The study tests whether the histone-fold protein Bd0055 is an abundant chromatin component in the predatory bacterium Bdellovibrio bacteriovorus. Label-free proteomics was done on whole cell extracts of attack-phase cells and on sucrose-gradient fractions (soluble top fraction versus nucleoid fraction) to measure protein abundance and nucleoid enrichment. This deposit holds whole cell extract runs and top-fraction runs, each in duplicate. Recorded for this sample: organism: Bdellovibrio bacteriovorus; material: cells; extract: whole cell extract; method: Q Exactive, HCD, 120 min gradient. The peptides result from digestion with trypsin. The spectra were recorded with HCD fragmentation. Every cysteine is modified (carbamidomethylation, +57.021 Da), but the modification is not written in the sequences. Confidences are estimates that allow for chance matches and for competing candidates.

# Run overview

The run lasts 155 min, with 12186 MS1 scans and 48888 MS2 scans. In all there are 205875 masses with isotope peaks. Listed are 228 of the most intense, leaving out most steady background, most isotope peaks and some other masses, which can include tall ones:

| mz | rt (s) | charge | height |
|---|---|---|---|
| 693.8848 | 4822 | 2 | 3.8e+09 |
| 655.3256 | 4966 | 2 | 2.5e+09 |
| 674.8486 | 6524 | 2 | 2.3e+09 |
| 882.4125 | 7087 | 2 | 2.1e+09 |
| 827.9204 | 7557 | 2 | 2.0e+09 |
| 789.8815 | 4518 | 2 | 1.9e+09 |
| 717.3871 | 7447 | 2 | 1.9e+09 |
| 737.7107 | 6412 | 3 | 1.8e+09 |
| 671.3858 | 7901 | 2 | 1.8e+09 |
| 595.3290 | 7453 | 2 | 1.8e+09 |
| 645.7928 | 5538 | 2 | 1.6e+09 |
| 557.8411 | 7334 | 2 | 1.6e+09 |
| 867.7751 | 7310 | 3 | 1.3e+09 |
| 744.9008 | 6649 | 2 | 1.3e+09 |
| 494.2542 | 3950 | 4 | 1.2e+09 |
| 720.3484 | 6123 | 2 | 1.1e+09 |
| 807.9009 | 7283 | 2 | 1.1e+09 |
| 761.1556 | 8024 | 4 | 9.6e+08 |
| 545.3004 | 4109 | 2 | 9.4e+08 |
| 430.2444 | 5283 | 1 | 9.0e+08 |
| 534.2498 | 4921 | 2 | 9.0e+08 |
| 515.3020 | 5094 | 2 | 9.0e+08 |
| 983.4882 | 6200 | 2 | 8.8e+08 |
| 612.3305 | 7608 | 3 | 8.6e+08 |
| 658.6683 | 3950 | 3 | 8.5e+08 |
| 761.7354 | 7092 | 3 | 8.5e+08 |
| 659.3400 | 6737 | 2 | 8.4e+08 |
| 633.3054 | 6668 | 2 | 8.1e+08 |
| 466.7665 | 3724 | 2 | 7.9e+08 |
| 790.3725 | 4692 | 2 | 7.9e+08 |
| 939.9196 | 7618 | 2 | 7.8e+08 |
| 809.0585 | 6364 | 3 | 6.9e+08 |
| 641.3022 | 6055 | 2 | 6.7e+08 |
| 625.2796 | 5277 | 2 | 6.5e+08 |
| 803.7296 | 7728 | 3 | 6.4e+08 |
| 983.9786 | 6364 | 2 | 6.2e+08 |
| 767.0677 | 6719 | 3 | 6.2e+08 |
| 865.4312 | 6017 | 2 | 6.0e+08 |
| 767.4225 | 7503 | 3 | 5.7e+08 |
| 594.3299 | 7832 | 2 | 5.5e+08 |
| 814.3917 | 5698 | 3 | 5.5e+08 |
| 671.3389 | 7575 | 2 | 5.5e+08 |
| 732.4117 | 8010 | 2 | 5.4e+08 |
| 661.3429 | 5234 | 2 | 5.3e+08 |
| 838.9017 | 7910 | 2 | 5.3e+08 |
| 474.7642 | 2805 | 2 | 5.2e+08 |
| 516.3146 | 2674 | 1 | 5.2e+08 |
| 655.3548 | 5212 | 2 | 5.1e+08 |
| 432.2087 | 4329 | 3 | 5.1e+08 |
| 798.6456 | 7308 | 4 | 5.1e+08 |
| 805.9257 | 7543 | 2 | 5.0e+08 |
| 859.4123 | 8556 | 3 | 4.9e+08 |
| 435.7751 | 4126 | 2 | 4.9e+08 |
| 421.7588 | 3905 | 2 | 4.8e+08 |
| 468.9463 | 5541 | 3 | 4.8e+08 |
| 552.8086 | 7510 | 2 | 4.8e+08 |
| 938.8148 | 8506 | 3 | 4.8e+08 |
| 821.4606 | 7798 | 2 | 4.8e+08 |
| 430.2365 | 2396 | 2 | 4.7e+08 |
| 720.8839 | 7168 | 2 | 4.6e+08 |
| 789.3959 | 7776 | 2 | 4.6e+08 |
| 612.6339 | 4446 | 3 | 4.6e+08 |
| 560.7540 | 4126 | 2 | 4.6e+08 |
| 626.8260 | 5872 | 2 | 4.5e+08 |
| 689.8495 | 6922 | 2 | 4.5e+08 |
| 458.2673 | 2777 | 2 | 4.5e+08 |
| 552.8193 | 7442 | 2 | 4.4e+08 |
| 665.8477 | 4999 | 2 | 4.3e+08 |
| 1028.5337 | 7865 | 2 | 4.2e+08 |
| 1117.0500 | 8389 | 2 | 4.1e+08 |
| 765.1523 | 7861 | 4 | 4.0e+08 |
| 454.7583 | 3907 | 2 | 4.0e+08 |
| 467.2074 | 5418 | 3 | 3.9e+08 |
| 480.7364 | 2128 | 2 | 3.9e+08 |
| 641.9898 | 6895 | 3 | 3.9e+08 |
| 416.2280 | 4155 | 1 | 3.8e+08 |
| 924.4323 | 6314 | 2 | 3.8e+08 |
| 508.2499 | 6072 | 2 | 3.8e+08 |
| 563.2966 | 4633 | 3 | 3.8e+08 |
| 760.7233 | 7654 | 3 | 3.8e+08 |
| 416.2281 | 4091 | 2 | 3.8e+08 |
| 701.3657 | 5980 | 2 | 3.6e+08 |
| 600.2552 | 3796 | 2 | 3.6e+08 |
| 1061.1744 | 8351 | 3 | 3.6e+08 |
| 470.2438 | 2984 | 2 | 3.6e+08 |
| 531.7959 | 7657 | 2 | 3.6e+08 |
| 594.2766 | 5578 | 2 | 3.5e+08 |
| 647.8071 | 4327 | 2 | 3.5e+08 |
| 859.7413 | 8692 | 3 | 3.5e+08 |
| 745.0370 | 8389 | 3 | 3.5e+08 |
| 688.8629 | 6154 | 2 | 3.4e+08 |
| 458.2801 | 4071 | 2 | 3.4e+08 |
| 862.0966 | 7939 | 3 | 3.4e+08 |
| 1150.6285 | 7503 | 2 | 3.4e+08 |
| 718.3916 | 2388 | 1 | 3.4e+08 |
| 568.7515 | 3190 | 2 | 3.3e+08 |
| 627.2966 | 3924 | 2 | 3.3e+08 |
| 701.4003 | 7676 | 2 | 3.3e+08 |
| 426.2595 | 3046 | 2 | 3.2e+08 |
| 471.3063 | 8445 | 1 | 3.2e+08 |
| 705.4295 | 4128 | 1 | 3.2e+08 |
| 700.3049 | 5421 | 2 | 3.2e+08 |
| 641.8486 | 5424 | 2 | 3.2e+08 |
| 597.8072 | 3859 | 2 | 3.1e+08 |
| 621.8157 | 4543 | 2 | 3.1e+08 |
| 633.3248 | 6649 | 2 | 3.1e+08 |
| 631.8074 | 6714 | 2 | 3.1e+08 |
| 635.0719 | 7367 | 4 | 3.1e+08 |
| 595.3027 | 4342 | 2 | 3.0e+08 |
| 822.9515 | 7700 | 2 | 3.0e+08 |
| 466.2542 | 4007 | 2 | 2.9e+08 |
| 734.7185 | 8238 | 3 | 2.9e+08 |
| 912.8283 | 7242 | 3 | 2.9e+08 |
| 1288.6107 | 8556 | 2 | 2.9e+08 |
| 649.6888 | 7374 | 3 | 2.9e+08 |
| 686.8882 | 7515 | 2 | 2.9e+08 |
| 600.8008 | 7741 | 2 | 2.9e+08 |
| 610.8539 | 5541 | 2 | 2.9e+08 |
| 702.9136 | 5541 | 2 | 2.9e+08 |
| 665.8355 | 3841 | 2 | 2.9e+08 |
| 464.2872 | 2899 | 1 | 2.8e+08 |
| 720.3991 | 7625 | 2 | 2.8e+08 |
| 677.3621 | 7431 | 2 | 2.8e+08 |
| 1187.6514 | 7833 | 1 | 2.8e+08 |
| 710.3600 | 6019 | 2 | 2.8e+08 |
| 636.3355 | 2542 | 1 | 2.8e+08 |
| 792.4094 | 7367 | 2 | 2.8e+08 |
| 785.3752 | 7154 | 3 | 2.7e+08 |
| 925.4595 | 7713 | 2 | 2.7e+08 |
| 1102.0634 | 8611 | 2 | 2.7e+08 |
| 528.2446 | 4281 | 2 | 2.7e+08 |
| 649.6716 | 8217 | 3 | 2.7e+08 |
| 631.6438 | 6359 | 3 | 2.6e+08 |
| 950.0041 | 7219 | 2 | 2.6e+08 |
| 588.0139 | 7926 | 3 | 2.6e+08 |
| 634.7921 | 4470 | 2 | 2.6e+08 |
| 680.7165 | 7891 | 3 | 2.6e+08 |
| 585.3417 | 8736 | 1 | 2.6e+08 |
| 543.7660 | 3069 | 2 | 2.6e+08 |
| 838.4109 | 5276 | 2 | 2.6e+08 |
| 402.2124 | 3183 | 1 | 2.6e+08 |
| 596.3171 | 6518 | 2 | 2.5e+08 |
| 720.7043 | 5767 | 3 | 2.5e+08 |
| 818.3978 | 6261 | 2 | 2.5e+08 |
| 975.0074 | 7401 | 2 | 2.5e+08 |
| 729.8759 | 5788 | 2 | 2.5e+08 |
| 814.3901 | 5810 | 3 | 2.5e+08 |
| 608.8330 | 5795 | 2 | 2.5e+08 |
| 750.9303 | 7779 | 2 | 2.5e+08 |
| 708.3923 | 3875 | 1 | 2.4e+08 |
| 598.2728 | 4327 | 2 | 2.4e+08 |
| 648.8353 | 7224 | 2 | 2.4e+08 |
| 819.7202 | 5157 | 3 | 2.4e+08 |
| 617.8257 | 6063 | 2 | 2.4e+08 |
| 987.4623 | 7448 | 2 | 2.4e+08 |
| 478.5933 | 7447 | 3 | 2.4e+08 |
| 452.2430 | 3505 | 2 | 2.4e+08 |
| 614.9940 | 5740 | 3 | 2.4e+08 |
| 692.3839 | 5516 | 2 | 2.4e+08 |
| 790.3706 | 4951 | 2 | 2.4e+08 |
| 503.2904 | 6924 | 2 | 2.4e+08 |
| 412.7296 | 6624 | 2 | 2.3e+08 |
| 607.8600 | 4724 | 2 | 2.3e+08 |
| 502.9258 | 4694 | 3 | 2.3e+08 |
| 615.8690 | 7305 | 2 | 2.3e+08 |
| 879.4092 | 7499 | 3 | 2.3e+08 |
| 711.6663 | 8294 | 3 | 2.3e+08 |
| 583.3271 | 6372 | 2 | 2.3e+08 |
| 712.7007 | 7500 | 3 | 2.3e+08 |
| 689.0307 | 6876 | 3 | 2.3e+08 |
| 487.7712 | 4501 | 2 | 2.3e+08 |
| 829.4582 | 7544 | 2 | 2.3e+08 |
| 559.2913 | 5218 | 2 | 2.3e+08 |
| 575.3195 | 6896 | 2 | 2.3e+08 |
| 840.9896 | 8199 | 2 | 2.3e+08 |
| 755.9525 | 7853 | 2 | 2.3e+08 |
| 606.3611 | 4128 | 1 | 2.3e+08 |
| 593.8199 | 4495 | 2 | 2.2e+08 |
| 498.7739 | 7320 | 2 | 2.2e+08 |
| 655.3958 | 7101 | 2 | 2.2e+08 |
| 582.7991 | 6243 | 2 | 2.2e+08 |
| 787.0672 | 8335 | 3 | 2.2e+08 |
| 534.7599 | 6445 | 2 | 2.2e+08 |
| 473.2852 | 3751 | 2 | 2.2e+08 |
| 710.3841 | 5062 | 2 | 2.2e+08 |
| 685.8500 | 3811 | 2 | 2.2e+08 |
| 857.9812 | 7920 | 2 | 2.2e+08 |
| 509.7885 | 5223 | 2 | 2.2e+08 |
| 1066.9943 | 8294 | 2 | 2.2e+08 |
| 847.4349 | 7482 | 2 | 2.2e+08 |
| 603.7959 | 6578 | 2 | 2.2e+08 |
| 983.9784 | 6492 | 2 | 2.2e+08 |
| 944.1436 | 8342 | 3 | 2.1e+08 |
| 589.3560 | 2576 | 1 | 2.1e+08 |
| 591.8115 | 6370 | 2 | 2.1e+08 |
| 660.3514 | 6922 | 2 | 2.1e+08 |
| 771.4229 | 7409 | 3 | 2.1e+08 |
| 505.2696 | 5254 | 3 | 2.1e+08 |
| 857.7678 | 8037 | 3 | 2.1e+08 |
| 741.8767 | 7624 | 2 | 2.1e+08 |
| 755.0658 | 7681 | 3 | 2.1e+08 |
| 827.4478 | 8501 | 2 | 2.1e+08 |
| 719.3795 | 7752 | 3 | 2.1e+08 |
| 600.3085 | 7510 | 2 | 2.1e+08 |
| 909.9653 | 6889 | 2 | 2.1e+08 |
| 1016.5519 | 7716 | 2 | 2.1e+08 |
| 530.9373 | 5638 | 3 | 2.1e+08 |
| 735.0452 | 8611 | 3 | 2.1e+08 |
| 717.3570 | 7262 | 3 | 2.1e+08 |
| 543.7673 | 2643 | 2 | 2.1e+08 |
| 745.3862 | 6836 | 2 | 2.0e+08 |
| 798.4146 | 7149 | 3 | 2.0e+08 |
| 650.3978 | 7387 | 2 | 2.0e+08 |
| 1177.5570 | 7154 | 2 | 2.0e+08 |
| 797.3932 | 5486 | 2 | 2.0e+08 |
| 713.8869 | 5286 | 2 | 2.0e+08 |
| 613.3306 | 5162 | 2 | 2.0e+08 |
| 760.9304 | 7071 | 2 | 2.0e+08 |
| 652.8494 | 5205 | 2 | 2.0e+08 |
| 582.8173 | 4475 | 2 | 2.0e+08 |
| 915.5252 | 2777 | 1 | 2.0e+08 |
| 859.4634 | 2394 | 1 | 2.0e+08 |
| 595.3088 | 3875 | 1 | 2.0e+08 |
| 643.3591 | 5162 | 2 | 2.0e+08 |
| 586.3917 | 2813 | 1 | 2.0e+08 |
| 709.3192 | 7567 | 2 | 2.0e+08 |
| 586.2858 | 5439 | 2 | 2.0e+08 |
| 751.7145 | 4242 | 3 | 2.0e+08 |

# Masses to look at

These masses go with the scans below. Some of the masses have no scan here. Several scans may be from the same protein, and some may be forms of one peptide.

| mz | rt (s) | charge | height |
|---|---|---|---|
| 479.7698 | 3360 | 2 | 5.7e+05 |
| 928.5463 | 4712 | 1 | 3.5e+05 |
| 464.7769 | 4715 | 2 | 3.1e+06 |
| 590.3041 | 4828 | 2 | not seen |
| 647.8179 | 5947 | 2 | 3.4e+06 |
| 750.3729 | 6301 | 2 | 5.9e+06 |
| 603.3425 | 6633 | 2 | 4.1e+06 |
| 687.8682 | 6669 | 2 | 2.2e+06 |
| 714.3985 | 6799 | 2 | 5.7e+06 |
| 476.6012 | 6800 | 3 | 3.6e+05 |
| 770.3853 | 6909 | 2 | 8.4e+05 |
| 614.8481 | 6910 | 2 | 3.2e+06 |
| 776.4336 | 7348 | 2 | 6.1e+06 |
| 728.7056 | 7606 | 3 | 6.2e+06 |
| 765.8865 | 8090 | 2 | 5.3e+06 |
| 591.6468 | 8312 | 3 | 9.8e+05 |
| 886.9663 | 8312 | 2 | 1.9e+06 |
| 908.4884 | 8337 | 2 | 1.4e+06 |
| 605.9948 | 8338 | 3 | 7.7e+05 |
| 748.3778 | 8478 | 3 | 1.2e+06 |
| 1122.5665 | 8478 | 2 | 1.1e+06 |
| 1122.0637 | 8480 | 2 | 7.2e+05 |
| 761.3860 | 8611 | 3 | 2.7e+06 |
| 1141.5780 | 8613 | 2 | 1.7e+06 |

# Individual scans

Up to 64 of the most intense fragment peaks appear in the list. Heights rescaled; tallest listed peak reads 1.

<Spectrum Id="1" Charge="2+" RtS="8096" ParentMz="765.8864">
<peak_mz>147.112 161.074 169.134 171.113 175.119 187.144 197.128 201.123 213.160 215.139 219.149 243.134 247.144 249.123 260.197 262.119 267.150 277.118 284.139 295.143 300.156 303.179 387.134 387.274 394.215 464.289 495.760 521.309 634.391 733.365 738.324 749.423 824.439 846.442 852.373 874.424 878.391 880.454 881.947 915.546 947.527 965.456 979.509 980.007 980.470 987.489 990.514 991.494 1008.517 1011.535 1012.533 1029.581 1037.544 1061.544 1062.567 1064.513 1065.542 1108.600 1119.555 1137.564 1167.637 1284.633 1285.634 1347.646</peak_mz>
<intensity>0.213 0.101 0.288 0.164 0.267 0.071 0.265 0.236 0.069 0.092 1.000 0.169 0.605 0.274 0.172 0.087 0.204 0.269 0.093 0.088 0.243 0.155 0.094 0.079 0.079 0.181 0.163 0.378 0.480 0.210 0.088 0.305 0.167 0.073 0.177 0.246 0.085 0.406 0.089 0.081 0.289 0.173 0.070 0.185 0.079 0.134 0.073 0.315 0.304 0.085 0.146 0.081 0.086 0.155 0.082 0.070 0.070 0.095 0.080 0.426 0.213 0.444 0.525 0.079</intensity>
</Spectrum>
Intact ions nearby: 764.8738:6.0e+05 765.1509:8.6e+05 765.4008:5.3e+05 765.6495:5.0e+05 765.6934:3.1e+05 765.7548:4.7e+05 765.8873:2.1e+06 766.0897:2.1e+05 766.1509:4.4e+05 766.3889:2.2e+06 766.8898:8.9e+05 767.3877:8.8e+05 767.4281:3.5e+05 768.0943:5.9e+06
Ions assigned:
mz,ion
147.112,y1
260.197,y2
464.289,y4
521.309,y5
634.391,y6
749.423,y7
880.454,y8
1008.517,y9
1137.564,y10
1284.633,y11
247.144,b2
394.215,b3
990.514,y9-H2O
991.494,y9-NH3
495.760,y9-H2O^2+
1119.555,y10-H2O
219.149,a2
171.113,internal-LG
249.123,internal-FE-CO
262.119,internal-GGF
267.150,internal-FF-CO
277.118,internal-FE
295.143,internal-FF
1285.634,y11 isotope
Proposed peptides:
  VFFEQMDLGGFLK	99%

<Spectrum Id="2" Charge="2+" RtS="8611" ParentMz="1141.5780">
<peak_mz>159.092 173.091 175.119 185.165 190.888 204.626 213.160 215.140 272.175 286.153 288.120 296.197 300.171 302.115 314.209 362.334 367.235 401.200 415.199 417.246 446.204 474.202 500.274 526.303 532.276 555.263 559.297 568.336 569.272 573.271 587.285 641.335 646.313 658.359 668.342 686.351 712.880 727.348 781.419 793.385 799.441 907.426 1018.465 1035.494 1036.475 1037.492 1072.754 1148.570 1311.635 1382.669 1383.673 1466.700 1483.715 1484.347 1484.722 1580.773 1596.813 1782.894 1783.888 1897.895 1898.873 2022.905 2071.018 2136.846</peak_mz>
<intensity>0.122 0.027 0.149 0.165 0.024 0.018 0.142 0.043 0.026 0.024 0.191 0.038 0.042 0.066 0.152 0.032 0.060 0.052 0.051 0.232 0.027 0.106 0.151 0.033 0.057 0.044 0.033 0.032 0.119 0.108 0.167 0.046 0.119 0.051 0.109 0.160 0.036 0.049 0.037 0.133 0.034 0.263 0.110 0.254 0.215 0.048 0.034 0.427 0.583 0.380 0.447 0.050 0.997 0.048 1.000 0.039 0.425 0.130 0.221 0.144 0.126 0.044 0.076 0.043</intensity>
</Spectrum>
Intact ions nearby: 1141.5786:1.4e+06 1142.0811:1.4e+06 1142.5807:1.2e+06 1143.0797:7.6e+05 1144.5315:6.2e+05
Ions assigned:
mz,ion
175.119,y1
417.246,y3
532.276,y4
646.313,y5
793.385,y6
907.426,y7
1035.494,y8
1148.570,y9
1311.635,y10
1382.669,y11
1483.715,y12
1596.813,y13
1782.894,y14
1897.895,y15
213.160,b2
314.209,b3
500.274,b5
686.351,b6
799.441,b7
286.153,y2-H2O
1018.465,y8-NH3
1466.700,y12-NH3
296.197,b3-H2O
367.235,b4-H2O
668.342,b6-H2O
781.419,b7-H2O
185.165,a2
658.359,a6
173.091,internal-TA
215.140,internal-IT
272.175,internal-WI-CO
288.120,internal-TAD
300.171,internal-WI
302.115,internal-DW
415.199,internal-DWI
474.202,internal-TADW
159.092,imm(W)
1383.673,y11 isotope
1484.722,y12 isotope
1783.888,y14 isotope
Proposed peptides:
  VITADWITAYLQNFNDLER	99%

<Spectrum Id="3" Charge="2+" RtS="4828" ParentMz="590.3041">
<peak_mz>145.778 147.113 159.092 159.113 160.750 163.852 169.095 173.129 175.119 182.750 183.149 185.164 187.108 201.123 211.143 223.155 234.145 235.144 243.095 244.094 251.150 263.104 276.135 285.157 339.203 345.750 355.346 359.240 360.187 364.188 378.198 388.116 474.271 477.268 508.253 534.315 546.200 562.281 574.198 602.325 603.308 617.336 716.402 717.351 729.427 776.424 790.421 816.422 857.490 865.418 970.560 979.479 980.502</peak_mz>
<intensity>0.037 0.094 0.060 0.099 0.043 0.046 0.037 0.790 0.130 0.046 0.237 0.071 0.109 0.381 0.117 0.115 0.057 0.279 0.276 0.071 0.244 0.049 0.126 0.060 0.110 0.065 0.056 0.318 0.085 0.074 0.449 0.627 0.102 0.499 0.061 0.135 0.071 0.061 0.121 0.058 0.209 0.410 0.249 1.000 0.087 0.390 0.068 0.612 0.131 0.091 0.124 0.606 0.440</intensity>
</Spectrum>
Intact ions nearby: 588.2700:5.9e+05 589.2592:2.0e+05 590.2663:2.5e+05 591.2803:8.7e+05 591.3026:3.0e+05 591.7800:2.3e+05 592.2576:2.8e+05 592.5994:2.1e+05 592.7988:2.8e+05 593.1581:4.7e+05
Ions assigned:
mz,ion
175.119,y1
359.240,y3
474.271,y4
603.308,y5
717.351,y6
816.422,y7
979.479,y8
201.123,b2
364.188,b3
173.129,a2
Proposed peptides:
  SLYVNEDLAR	99%

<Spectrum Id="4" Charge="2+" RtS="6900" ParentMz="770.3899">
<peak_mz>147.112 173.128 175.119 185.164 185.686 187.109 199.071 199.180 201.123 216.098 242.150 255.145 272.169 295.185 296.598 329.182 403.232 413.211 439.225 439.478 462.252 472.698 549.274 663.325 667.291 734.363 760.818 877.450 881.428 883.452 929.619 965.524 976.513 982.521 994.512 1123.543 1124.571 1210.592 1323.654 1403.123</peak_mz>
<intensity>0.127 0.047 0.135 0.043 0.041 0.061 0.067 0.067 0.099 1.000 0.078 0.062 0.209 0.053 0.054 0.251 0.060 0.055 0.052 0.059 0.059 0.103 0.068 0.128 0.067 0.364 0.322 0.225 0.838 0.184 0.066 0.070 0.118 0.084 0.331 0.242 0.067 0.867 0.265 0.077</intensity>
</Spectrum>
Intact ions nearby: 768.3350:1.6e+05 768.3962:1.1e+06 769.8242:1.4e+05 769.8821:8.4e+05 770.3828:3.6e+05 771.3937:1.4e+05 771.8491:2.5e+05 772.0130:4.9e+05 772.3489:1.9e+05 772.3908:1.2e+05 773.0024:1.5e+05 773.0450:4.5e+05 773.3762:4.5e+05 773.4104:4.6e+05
Ions assigned:
mz,ion
175.119,y1
272.169,y2
549.274,y4
663.325,y5
734.363,y6
881.428,y7
994.512,y8
1123.543,y9
1210.592,y10
1323.654,y11
216.098,b2
329.182,b3
255.145,y2-NH3
199.071,b2-NH3
173.128,internal-IS-CO
201.123,internal-IS
242.150,internal-QI
Proposed peptides:
  SQISEIFANYNPR selected as M+1	90%

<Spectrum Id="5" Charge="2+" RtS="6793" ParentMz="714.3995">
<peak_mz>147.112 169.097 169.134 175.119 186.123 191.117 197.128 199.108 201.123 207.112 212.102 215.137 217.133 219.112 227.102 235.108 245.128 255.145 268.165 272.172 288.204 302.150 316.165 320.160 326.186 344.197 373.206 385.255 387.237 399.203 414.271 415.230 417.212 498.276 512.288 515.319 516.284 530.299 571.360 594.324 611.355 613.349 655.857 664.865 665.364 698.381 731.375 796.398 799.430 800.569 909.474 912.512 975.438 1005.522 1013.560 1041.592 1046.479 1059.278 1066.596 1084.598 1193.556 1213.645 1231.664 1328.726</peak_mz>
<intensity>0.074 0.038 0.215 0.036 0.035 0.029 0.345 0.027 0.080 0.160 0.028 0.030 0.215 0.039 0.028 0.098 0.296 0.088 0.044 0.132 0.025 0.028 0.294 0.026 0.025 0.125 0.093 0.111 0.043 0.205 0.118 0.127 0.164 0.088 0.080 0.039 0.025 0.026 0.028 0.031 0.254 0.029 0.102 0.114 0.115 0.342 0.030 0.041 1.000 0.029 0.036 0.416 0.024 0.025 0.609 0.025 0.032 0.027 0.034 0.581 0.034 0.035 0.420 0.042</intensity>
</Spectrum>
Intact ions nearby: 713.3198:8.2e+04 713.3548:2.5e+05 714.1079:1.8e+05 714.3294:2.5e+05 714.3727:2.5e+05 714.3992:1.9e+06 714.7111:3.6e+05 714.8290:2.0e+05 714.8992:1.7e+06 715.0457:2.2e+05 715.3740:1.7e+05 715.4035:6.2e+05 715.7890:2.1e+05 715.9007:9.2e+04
Ions assigned:
mz,ion
175.119,y1
272.172,y2
385.255,y3
611.355,y5
698.381,y6
799.430,y7
912.512,y8
1013.560,y9
1084.598,y10
1231.664,y11
1328.726,y12
664.865,y12^2+
197.128,b2
344.197,b3
415.230,b4
516.284,b5
255.145,y2-NH3
594.324,y5-NH3
1066.596,y10-H2O
1213.645,y11-H2O
655.857,y12-H2O^2+
326.186,b3-H2O
498.276,b5-H2O
169.134,a2
387.237,a4
191.117,internal-FA-CO
199.108,internal-PE-CO
215.137,internal-TI
217.133,internal-PF-CO
219.112,internal-FA
227.102,internal-PE
245.128,internal-PF
302.150,internal-FAT-H2O
316.165,internal-PFA
320.160,internal-FAT
417.212,internal-PFAT
530.299,internal-PFATI
665.364,y12^2+ isotope
Proposed peptides:
  VPFATITSPELPR	99%

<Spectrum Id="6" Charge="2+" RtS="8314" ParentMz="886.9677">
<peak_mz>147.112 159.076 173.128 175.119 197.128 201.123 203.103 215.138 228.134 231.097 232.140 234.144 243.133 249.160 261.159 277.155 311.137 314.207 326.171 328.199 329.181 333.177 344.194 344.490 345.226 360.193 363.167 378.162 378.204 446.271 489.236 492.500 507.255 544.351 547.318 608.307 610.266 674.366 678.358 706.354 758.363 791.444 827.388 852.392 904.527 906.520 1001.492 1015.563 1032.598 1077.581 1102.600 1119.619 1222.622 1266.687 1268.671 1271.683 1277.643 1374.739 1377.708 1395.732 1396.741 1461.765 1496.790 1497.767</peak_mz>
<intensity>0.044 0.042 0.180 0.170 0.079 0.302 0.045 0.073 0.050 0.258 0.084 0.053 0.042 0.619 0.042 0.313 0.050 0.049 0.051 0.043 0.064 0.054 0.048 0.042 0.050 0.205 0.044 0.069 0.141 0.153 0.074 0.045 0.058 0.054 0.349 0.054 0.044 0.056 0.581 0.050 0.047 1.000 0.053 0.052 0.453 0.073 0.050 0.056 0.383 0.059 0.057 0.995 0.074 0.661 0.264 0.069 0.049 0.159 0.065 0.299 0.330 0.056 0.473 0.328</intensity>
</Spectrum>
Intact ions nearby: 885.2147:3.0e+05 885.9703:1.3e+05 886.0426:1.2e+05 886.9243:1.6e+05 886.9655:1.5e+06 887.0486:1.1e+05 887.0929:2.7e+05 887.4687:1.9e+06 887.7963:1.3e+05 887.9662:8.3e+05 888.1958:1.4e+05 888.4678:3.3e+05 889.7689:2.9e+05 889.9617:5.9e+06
Ions assigned:
mz,ion
175.119,y1
232.140,y2
345.226,y3
446.271,y4
547.318,y5
678.358,y6
791.444,y7
904.527,y8
1032.598,y9
1119.619,y10
1266.687,y11
1395.732,y12
1496.790,y13
277.155,b2
378.204,b3
328.199,y3-NH3
1015.563,y9-NH3
1102.600,y10-NH3
1377.708,y12-H2O
360.193,b3-H2O
489.236,b4-H2O
249.160,a2
197.128,internal-LT-H2O
203.103,internal-TT
215.138,internal-LT
231.097,internal-TE
329.181,internal-SQI
363.167,internal-FSQ
1396.741,y12 isotope
Proposed peptides:
  YLTEFSQILMTTLGR	99%

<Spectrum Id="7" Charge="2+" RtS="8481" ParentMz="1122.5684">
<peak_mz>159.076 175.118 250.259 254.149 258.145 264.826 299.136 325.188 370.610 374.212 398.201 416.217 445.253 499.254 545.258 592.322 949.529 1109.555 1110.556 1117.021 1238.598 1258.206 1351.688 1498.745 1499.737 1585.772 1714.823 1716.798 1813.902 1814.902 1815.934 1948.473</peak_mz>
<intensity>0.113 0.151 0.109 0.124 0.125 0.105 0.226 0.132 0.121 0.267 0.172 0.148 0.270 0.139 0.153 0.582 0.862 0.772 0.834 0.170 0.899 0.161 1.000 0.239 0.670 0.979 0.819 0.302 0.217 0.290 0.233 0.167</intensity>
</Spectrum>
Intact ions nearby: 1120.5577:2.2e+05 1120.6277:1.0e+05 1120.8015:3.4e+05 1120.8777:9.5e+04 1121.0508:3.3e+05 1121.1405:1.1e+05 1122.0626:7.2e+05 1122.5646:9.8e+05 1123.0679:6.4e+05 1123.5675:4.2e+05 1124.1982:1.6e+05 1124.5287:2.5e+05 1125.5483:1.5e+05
Ions assigned:
mz,ion
175.118,y1
374.212,y3
445.253,y4
592.322,y5
949.529,y8
1109.555,y9
1238.598,y10
1351.688,y11
1498.745,y12
1585.772,y13
1714.823,y14
1813.902,y15
254.149,b3-H2O
159.076,internal-SA
258.145,internal-SAV
1110.556,y9 isotope
1499.737,y12 isotope
1814.902,y15 isotope
Proposed peptides:
  ISASAVESFLECPFIFAAQR selected as M+1	99%

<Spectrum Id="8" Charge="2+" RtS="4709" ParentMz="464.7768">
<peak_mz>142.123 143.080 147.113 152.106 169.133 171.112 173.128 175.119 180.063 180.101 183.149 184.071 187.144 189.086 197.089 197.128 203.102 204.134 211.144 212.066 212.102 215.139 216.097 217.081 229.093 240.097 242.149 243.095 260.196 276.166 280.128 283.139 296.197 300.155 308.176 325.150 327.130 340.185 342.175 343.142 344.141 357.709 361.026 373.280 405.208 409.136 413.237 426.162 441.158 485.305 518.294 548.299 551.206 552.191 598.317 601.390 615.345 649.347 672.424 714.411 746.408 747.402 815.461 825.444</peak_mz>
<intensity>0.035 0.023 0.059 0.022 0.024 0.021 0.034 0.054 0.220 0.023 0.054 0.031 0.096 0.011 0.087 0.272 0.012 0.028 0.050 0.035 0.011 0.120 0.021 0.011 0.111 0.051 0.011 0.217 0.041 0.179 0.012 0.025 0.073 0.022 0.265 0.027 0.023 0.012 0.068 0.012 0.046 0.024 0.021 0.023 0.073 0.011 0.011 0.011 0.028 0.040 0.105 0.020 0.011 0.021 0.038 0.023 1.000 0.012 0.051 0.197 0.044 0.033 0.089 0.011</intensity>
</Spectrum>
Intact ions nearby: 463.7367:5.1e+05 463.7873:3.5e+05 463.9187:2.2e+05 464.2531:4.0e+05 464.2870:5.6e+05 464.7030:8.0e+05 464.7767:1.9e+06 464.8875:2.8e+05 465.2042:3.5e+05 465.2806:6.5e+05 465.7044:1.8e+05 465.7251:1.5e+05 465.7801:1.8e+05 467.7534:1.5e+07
Ions assigned:
mz,ion
175.119,y1
276.166,y2
405.208,y3
518.294,y4
615.345,y5
308.176,y5^2+
714.411,y6
357.709,y6^2+
815.461,y7
215.139,b2
598.317,y5-NH3
197.128,b2-H2O
296.197,b3-H2O
187.144,a2
183.149,internal-PL-CO
211.144,internal-PL
340.185,internal-PLE
Proposed peptides:
  LTVPLETR	99%

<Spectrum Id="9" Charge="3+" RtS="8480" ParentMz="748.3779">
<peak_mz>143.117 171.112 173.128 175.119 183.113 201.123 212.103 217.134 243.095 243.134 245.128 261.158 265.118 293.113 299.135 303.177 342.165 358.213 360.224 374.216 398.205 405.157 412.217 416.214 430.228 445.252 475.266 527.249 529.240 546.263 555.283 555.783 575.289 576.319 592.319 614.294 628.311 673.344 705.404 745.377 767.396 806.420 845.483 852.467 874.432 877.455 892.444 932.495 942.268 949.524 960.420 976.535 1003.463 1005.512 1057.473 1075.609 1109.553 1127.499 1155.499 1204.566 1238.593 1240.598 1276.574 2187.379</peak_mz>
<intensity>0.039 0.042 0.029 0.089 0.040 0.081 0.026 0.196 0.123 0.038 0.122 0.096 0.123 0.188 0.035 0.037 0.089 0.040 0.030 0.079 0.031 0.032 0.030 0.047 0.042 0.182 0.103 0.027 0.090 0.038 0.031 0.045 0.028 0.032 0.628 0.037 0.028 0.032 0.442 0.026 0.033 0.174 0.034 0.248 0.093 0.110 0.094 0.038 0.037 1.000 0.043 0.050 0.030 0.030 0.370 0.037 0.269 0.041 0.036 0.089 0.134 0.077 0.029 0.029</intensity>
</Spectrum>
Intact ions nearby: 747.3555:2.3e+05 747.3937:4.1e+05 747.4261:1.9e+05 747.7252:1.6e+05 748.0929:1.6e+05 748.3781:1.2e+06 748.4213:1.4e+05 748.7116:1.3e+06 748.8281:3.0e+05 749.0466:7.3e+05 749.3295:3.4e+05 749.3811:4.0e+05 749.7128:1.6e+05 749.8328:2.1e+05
Ions assigned:
mz,ion
175.119,y1
303.177,y2
374.216,y3
445.252,y4
592.319,y5
705.404,y6
852.467,y7
949.524,y8
475.266,y8^2+
1109.553,y9
555.283,y9^2+
1238.593,y10
201.123,b2
430.228,b5
745.377,b8
892.444,b9
575.289,y5-NH3
932.495,y8-NH3
183.113,b2-H2O
412.217,b5-H2O
874.432,b9-H2O
1276.574,b12-H2O
173.128,a2
143.117,internal-AV-CO
171.112,internal-AV
217.134,internal-PF-CO
243.134,internal-LE
245.128,internal-PF
261.158,internal-FL
358.213,internal-PFI
405.157,internal-CPF
576.319,internal-PFIFA
Proposed peptides:
  ISASAVESFLECPFIFAAQR	99%

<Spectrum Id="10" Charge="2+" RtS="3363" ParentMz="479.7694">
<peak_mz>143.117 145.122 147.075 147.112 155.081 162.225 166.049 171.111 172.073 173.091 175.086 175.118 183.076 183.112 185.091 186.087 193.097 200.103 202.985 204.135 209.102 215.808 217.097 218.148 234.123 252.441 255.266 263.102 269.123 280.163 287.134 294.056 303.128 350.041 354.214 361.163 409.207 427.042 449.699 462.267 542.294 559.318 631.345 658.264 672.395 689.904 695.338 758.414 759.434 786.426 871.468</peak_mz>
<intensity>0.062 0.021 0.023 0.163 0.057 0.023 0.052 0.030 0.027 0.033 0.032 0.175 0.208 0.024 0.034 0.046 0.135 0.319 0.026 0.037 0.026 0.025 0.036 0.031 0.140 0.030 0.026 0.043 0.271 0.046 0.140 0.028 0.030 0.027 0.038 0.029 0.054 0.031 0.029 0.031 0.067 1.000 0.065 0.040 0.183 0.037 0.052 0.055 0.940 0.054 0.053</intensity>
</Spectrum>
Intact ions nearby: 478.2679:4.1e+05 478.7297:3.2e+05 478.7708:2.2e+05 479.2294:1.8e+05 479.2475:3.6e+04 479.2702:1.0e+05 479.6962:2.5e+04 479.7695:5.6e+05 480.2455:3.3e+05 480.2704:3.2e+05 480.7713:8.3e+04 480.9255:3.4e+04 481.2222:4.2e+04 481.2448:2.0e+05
Ions assigned:
mz,ion
175.118,y1
462.267,y4
559.318,y5
280.163,y5^2+
672.395,y6
759.434,y7
200.103,b2
287.134,b3
542.294,y5-NH3
183.076,b2-NH3
269.123,b3-H2O
185.091,internal-PS
Proposed peptides:
  AQSLPSVTR	99%

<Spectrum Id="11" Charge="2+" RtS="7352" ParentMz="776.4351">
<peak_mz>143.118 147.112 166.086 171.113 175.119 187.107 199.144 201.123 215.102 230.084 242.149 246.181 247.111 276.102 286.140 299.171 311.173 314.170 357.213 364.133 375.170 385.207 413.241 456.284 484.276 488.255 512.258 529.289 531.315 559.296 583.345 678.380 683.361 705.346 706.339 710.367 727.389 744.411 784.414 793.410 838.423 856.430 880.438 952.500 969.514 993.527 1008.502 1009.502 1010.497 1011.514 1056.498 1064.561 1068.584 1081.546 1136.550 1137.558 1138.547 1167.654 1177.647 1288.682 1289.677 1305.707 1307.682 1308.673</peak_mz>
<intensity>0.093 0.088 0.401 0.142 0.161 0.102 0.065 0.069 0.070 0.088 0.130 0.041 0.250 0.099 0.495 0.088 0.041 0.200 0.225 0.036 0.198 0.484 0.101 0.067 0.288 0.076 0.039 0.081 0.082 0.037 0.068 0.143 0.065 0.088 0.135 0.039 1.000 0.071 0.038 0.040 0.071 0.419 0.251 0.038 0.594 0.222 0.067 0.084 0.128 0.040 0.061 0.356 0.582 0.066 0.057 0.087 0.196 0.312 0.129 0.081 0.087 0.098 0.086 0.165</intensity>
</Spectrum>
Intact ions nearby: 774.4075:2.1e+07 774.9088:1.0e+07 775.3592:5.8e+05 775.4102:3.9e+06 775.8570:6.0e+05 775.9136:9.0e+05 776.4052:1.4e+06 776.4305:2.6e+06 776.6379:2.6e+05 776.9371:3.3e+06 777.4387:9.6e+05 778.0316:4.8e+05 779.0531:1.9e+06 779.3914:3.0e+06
Ions assigned:
mz,ion
175.119,y1
529.289,y4
727.389,y6
856.430,y7
969.514,y8
1068.584,y9
1167.654,y10
171.113,b2
286.140,b3
385.207,b4
484.276,b5
583.345,b6
512.258,y4-NH3
710.367,y6-NH3
838.423,y7-H2O
143.118,a2
357.213,a4
456.284,a5
187.107,internal-VD-CO
199.144,internal-VV
215.102,internal-VD
314.170,internal-VDV
413.241,internal-VDVV
Proposed peptides:
  AVDVVVLEPTPAWR	90%

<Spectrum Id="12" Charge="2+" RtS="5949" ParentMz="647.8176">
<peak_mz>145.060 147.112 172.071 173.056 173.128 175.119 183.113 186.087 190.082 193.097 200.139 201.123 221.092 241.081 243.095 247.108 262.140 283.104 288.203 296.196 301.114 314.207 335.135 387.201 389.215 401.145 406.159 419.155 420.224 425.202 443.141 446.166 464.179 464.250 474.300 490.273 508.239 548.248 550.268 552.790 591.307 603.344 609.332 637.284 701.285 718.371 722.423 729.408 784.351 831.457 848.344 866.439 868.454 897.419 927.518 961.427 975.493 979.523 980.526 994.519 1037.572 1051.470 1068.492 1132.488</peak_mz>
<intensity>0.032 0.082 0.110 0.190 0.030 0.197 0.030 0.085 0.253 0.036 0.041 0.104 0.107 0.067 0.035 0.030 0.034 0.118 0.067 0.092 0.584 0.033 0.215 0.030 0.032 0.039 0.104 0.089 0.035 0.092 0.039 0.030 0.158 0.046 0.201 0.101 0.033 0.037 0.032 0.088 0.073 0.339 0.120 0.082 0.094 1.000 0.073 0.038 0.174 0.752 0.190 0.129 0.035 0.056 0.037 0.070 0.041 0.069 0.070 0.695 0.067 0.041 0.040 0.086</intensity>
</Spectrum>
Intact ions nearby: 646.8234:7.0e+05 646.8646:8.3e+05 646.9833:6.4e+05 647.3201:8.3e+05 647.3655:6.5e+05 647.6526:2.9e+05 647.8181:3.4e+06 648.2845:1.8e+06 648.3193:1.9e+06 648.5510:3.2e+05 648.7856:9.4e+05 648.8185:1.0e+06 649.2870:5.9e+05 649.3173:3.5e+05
Ions assigned:
mz,ion
175.119,y1
288.203,y2
474.300,y4
603.344,y5
718.371,y6
831.457,y7
994.519,y8
173.056,b2
301.114,b3
464.179,b4
552.790,y9-H2O^2+
283.104,b3-H2O
446.166,b4-H2O
145.060,a2
186.087,internal-GQ
Proposed peptides:
  DGQYIDESVLR	99%
Probably co-isolated: YGNLFEM[Oxidation]YDK [z=2] - y1 147.112, b2 221.092, y2 262.140, b3 335.135, y3 425.202, y5 701.285, y6 848.344, y7 961.427

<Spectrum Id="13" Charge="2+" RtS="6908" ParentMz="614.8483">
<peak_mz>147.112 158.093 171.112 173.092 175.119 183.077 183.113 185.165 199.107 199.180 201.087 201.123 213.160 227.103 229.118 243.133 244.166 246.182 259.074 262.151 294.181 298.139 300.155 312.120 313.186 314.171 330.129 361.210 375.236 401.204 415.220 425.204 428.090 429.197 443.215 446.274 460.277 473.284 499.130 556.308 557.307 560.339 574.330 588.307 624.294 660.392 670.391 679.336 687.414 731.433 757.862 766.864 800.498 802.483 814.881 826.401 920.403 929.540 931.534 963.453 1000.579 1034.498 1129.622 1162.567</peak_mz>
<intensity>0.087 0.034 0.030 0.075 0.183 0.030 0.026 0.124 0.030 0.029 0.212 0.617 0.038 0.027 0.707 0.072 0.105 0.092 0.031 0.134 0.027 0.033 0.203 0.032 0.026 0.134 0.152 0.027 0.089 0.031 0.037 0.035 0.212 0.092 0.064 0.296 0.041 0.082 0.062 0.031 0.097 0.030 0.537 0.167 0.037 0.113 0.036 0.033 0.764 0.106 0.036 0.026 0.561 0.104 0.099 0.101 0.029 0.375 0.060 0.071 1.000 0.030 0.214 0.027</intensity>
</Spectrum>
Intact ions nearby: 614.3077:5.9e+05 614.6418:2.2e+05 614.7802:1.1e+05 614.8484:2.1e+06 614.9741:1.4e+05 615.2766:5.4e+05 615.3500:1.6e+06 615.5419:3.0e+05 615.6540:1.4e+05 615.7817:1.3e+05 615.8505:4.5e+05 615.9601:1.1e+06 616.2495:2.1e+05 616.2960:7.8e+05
Ions assigned:
mz,ion
175.119,y1
262.151,y2
375.236,y3
446.274,y4
574.330,y5
687.414,y6
800.498,y7
929.540,y8
1000.579,y9
1129.622,y10
229.118,b2
300.155,b3
429.197,b4
158.093,y1-NH3
557.307,y5-NH3
670.391,y6-NH3
556.308,y10-H2O^2+
201.123,a2
401.204,a4
173.092,internal-EA-CO
183.077,internal-EA-H2O
201.087,internal-EA
243.133,internal-EL
312.120,internal-EAE-H2O
313.186,internal-LQA
314.171,internal-AEL
330.129,internal-EAE
443.215,internal-EAEL
Proposed peptides:
  VEAELLQALSR	99%

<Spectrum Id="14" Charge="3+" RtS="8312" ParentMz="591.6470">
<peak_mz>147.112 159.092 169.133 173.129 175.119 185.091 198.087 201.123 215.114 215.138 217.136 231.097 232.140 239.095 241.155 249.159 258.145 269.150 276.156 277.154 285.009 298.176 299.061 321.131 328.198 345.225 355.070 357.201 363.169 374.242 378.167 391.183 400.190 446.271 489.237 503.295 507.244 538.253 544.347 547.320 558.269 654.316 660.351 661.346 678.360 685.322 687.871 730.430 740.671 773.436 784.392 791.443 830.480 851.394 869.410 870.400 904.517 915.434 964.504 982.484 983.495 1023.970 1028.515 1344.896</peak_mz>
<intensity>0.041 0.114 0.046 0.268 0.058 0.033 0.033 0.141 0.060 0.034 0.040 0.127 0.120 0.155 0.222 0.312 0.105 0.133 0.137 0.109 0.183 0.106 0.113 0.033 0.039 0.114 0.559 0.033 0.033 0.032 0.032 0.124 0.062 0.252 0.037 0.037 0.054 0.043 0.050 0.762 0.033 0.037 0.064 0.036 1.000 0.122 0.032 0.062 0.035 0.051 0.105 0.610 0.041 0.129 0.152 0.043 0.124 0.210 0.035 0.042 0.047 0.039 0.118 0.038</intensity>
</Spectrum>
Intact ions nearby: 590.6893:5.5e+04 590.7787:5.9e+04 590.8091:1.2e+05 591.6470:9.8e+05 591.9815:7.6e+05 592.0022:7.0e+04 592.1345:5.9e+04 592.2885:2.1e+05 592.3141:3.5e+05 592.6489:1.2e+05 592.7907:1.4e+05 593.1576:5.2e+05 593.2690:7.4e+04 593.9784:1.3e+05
The same neutral mass as scan 6, in a different charge state and at about the same time. Recurring here: that scan's y1, y2, y3, y4, y5, y6, y7 and y8.
Ions assigned:
mz,ion
175.119,y1
232.140,y2
345.225,y3
446.271,y4
547.320,y5
678.360,y6
791.443,y7
904.517,y8
277.154,b2
507.244,b4
654.316,b5
869.410,b7
982.484,b8
215.114,y2-NH3
328.198,y3-NH3
660.351,y6-H2O
773.436,y7-H2O
489.237,b4-H2O
851.394,b7-H2O
249.159,a2
215.138,internal-LT
231.097,internal-TE
363.169,internal-FSQ
378.167,internal-TEF
983.495,b8 isotope
Proposed peptides:
  YLTEFSQILMTTLGR	99%

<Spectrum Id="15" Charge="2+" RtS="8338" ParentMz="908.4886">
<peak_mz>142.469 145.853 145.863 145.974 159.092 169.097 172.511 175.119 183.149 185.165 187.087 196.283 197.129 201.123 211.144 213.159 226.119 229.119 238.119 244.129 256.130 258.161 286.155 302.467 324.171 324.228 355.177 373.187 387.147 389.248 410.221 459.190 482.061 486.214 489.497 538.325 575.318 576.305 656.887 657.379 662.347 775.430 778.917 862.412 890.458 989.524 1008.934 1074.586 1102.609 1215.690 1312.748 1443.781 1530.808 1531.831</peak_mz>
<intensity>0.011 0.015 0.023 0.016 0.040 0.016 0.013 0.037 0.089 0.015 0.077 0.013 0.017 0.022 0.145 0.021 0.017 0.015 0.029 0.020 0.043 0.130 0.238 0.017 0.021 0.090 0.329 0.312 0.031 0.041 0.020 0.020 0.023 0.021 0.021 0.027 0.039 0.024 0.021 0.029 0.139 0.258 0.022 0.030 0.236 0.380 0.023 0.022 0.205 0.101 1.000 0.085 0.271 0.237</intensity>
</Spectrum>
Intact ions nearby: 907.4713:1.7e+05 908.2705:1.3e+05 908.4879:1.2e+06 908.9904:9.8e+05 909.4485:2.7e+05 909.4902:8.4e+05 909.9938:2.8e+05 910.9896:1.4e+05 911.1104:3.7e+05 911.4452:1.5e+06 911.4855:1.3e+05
Ions assigned:
mz,ion
175.119,y1
389.248,y3
575.318,y5
662.347,y6
775.430,y7
890.458,y8
989.524,y9
1102.609,y10
1215.690,y11
1312.748,y12
1443.781,y13
1530.808,y14
286.155,b2
373.187,b3
355.177,b3-H2O
486.214,b4-H2O
258.161,a2
183.149,internal-PL-CO
185.165,internal-IV-CO
201.123,internal-LS
211.144,internal-PL
213.159,internal-IV
229.119,internal-DL
324.228,internal-PLI
538.325,internal-PLIVD
159.092,imm(W)
Proposed peptides:
  VWSMPLIVDLSGEITR	99%

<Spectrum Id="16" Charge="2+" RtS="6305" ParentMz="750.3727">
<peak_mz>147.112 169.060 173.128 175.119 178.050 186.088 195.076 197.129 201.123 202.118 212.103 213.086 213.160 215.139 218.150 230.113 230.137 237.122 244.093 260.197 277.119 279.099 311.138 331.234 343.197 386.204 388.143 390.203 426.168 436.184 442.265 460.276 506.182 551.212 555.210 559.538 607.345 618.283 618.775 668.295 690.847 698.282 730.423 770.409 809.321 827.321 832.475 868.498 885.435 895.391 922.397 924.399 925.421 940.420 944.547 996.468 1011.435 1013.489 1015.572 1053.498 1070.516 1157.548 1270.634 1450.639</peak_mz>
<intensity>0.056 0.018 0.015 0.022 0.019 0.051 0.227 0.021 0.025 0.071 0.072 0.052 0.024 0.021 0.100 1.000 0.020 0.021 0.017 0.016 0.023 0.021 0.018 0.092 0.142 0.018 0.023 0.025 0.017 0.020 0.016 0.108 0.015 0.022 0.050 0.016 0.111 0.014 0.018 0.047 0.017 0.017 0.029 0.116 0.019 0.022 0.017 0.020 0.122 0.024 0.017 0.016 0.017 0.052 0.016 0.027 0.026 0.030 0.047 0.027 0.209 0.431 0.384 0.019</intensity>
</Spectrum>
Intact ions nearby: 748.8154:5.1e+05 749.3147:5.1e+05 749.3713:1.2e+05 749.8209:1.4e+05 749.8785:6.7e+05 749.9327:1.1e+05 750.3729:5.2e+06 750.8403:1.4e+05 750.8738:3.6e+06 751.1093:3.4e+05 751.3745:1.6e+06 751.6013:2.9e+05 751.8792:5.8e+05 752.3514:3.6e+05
Ions assigned:
mz,ion
147.112,y1
218.150,y2
331.234,y3
460.276,y4
607.345,y5
770.409,y6
885.435,y7
1013.489,y8
1070.516,y9
1157.548,y10
1270.634,y11
230.113,b2
343.197,b3
201.123,y2-NH3
442.265,y4-H2O
996.468,y8-NH3
1053.498,y9-NH3
690.847,y12-H2O^2+
212.103,b2-H2O
213.086,b2-NH3
202.118,a2
186.088,internal-GQ
244.093,internal-QD
277.119,internal-FE
279.099,internal-DY
311.138,internal-YF
386.204,internal-QLSG
388.143,internal-SGQD
390.203,internal-FEL
426.168,internal-DYF
555.210,internal-DYFE
Proposed peptides:
  TQLSGQDYFELAK	99%

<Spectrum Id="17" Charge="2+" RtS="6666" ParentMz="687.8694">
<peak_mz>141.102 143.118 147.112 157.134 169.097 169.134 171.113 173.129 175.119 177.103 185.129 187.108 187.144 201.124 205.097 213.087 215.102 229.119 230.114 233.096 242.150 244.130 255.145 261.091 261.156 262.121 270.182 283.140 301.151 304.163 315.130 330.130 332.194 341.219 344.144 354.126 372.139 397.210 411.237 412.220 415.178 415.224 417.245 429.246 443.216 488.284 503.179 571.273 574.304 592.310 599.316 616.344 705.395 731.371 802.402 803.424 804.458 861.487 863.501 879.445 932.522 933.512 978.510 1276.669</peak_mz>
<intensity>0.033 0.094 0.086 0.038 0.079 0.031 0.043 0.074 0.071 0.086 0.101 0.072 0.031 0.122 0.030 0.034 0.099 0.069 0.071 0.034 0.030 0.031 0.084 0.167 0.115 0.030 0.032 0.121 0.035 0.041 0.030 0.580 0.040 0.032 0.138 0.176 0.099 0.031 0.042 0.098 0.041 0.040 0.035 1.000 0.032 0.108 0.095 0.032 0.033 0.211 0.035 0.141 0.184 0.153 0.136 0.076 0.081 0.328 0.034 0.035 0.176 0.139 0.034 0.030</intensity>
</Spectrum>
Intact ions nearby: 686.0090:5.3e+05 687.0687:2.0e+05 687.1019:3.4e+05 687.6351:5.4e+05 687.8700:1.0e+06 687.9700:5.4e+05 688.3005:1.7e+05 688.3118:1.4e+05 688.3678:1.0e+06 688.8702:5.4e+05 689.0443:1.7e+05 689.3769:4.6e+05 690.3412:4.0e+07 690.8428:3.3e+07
Ions assigned:
mz,ion
147.112,y1
261.156,y2
332.194,y3
429.246,y4
592.310,y5
705.395,y6
804.458,y7
861.487,y8
932.522,y9
215.102,b2
330.130,b3
443.216,b4
571.273,b6
244.130,y2-NH3
411.237,y4-H2O
412.220,y4-NH3
187.108,a2
141.102,internal-PA-CO
157.134,internal-LA-CO
169.097,internal-PA
185.129,internal-LA
201.124,internal-DL-CO
229.119,internal-DL
242.150,internal-LAG
270.182,internal-GVL
283.140,internal-PAN
341.219,internal-LAGV
344.144,internal-DDL
Proposed peptides:
  VDDLAGVLYPANK	99%

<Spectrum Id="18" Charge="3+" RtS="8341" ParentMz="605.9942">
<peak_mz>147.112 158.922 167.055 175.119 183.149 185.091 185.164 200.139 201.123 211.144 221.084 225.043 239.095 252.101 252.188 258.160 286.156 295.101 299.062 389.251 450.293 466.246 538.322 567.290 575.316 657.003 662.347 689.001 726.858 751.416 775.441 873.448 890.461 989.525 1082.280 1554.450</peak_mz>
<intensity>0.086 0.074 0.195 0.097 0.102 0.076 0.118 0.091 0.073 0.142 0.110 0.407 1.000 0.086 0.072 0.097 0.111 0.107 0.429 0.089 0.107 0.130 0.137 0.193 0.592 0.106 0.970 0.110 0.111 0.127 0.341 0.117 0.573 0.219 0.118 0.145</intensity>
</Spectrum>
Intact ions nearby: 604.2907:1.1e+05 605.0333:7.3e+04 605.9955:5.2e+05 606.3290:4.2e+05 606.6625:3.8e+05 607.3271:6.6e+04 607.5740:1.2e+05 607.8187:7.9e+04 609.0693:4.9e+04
The same neutral mass as scan 15, in a different charge state and at about the same time. Shared peaks include that scan's b2, y1, y3, y5, y6, y8 and y9.
Ions assigned:
mz,ion
175.119,y1
389.251,y3
575.316,y5
662.347,y6
890.461,y8
989.525,y9
286.156,b2
258.160,a2
183.149,internal-PL-CO
201.123,internal-LS
211.144,internal-PL
538.322,internal-PLIVD
Proposed peptides:
  VWSMPLIVDLSGEITR	99%

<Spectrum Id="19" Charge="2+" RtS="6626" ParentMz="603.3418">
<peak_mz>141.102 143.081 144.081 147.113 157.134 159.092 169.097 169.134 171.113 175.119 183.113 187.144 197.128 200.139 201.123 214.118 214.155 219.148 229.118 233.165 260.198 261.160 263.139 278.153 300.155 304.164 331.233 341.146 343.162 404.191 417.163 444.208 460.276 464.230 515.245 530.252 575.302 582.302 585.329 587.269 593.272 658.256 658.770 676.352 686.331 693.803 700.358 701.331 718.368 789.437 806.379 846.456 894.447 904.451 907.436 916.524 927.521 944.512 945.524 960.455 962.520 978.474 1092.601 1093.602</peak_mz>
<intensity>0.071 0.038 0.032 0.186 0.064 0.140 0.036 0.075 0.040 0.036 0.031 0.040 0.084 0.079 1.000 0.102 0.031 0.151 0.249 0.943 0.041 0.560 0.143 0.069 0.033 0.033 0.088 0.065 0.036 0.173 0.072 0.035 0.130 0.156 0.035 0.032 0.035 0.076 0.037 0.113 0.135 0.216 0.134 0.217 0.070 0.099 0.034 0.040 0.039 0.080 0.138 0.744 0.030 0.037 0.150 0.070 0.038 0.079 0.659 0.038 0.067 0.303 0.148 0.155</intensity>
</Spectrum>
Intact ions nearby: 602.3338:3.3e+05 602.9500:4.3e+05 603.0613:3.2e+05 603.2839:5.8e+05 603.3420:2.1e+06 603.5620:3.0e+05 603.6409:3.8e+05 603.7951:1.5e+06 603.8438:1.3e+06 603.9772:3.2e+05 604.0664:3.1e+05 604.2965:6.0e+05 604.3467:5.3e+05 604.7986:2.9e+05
Ions assigned:
mz,ion
147.113,y1
260.198,y2
331.233,y3
460.276,y4
575.302,y5
676.352,y6
789.437,y7
846.456,y8
945.524,y9
1092.601,y10
261.160,b2
927.521,y9-H2O
233.165,a2
171.113,internal-GL
304.164,internal-FVG
417.163,internal-TDEA
1093.602,y10 isotope
Proposed peptides:
  IFVGLTDEALK	99%
Probably co-isolated: DIATNVEWMK [z=2] - b2 229.118, y2 278.153, b3 300.155, y3 464.230, b5 515.245, y4 593.272, y7 907.436, y8 978.474

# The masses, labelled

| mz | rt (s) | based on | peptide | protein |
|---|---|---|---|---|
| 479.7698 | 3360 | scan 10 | AQSLPSVTR | Putative exonuclease (Q6MIL5) |
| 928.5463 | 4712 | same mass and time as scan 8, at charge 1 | LTVPLETR | Putative exonuclease (Q6MIL5) |
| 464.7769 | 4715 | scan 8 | LTVPLETR | Putative exonuclease (Q6MIL5) |
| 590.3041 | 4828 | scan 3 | SLYVNEDLAR | Putative exonuclease (Q6MIL5) |
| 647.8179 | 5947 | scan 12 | DGQYIDESVLR | Putative exonuclease (Q6MIL5) |
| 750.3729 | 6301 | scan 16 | TQLSGQDYFELAK | Putative exonuclease (Q6MIL5) |
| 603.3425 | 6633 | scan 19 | IFVGLTDEALK | Putative exonuclease (Q6MIL5) |
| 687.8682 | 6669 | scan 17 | VDDLAGVLYPANK | Putative exonuclease (Q6MIL5) |
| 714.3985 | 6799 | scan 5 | VPFATITSPELPR | Putative exonuclease (Q6MIL5) |
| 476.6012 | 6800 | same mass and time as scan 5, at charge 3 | VPFATITSPELPR | Putative exonuclease (Q6MIL5) |
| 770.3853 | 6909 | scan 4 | SQISEIFANYNPR selected as M+1 | Putative exonuclease (Q6MIL5) |
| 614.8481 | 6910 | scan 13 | VEAELLQALSR | Putative exonuclease (Q6MIL5) |
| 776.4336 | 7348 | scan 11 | AVDVVVLEPTPAWR | Putative exonuclease (Q6MIL5) |
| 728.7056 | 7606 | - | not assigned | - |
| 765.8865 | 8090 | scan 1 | VFFEQMDLGGFLK | Putative exonuclease (Q6MIL5) |
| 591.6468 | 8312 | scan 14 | YLTEFSQILMTTLGR | Putative exonuclease (Q6MIL5) |
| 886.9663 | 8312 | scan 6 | YLTEFSQILMTTLGR | Putative exonuclease (Q6MIL5) |
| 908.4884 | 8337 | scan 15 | VWSMPLIVDLSGEITR | Putative exonuclease (Q6MIL5) |
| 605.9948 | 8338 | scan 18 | VWSMPLIVDLSGEITR | Putative exonuclease (Q6MIL5) |
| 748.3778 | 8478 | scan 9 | ISASAVESFLECPFIFAAQR | Putative exonuclease (Q6MIL5) |
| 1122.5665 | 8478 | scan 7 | ISASAVESFLECPFIFAAQR selected as M+1 | Putative exonuclease (Q6MIL5) |
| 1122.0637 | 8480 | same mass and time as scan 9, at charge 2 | ISASAVESFLECPFIFAAQR | Putative exonuclease (Q6MIL5) |
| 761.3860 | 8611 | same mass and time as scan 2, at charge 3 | VITADWITAYLQNFNDLER | Putative exonuclease (Q6MIL5) |
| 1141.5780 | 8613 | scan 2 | VITADWITAYLQNFNDLER | Putative exonuclease (Q6MIL5) |

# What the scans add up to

- Scans 1, 2, 3, 4, 5, 6, 7, 8, 9, 10, 11, 12, 13, 14, 15, 16, 17, 18 and 19: 16 peptides of Putative exonuclease (Bd3140, Q6MIL5). These scans cover residues 11-23, 46-56, 159-218, 316-324, 365-374, 381-393, 475-485, 490-502, 561-568, 602-634, 836-848 and 862-876 of its 907 residues.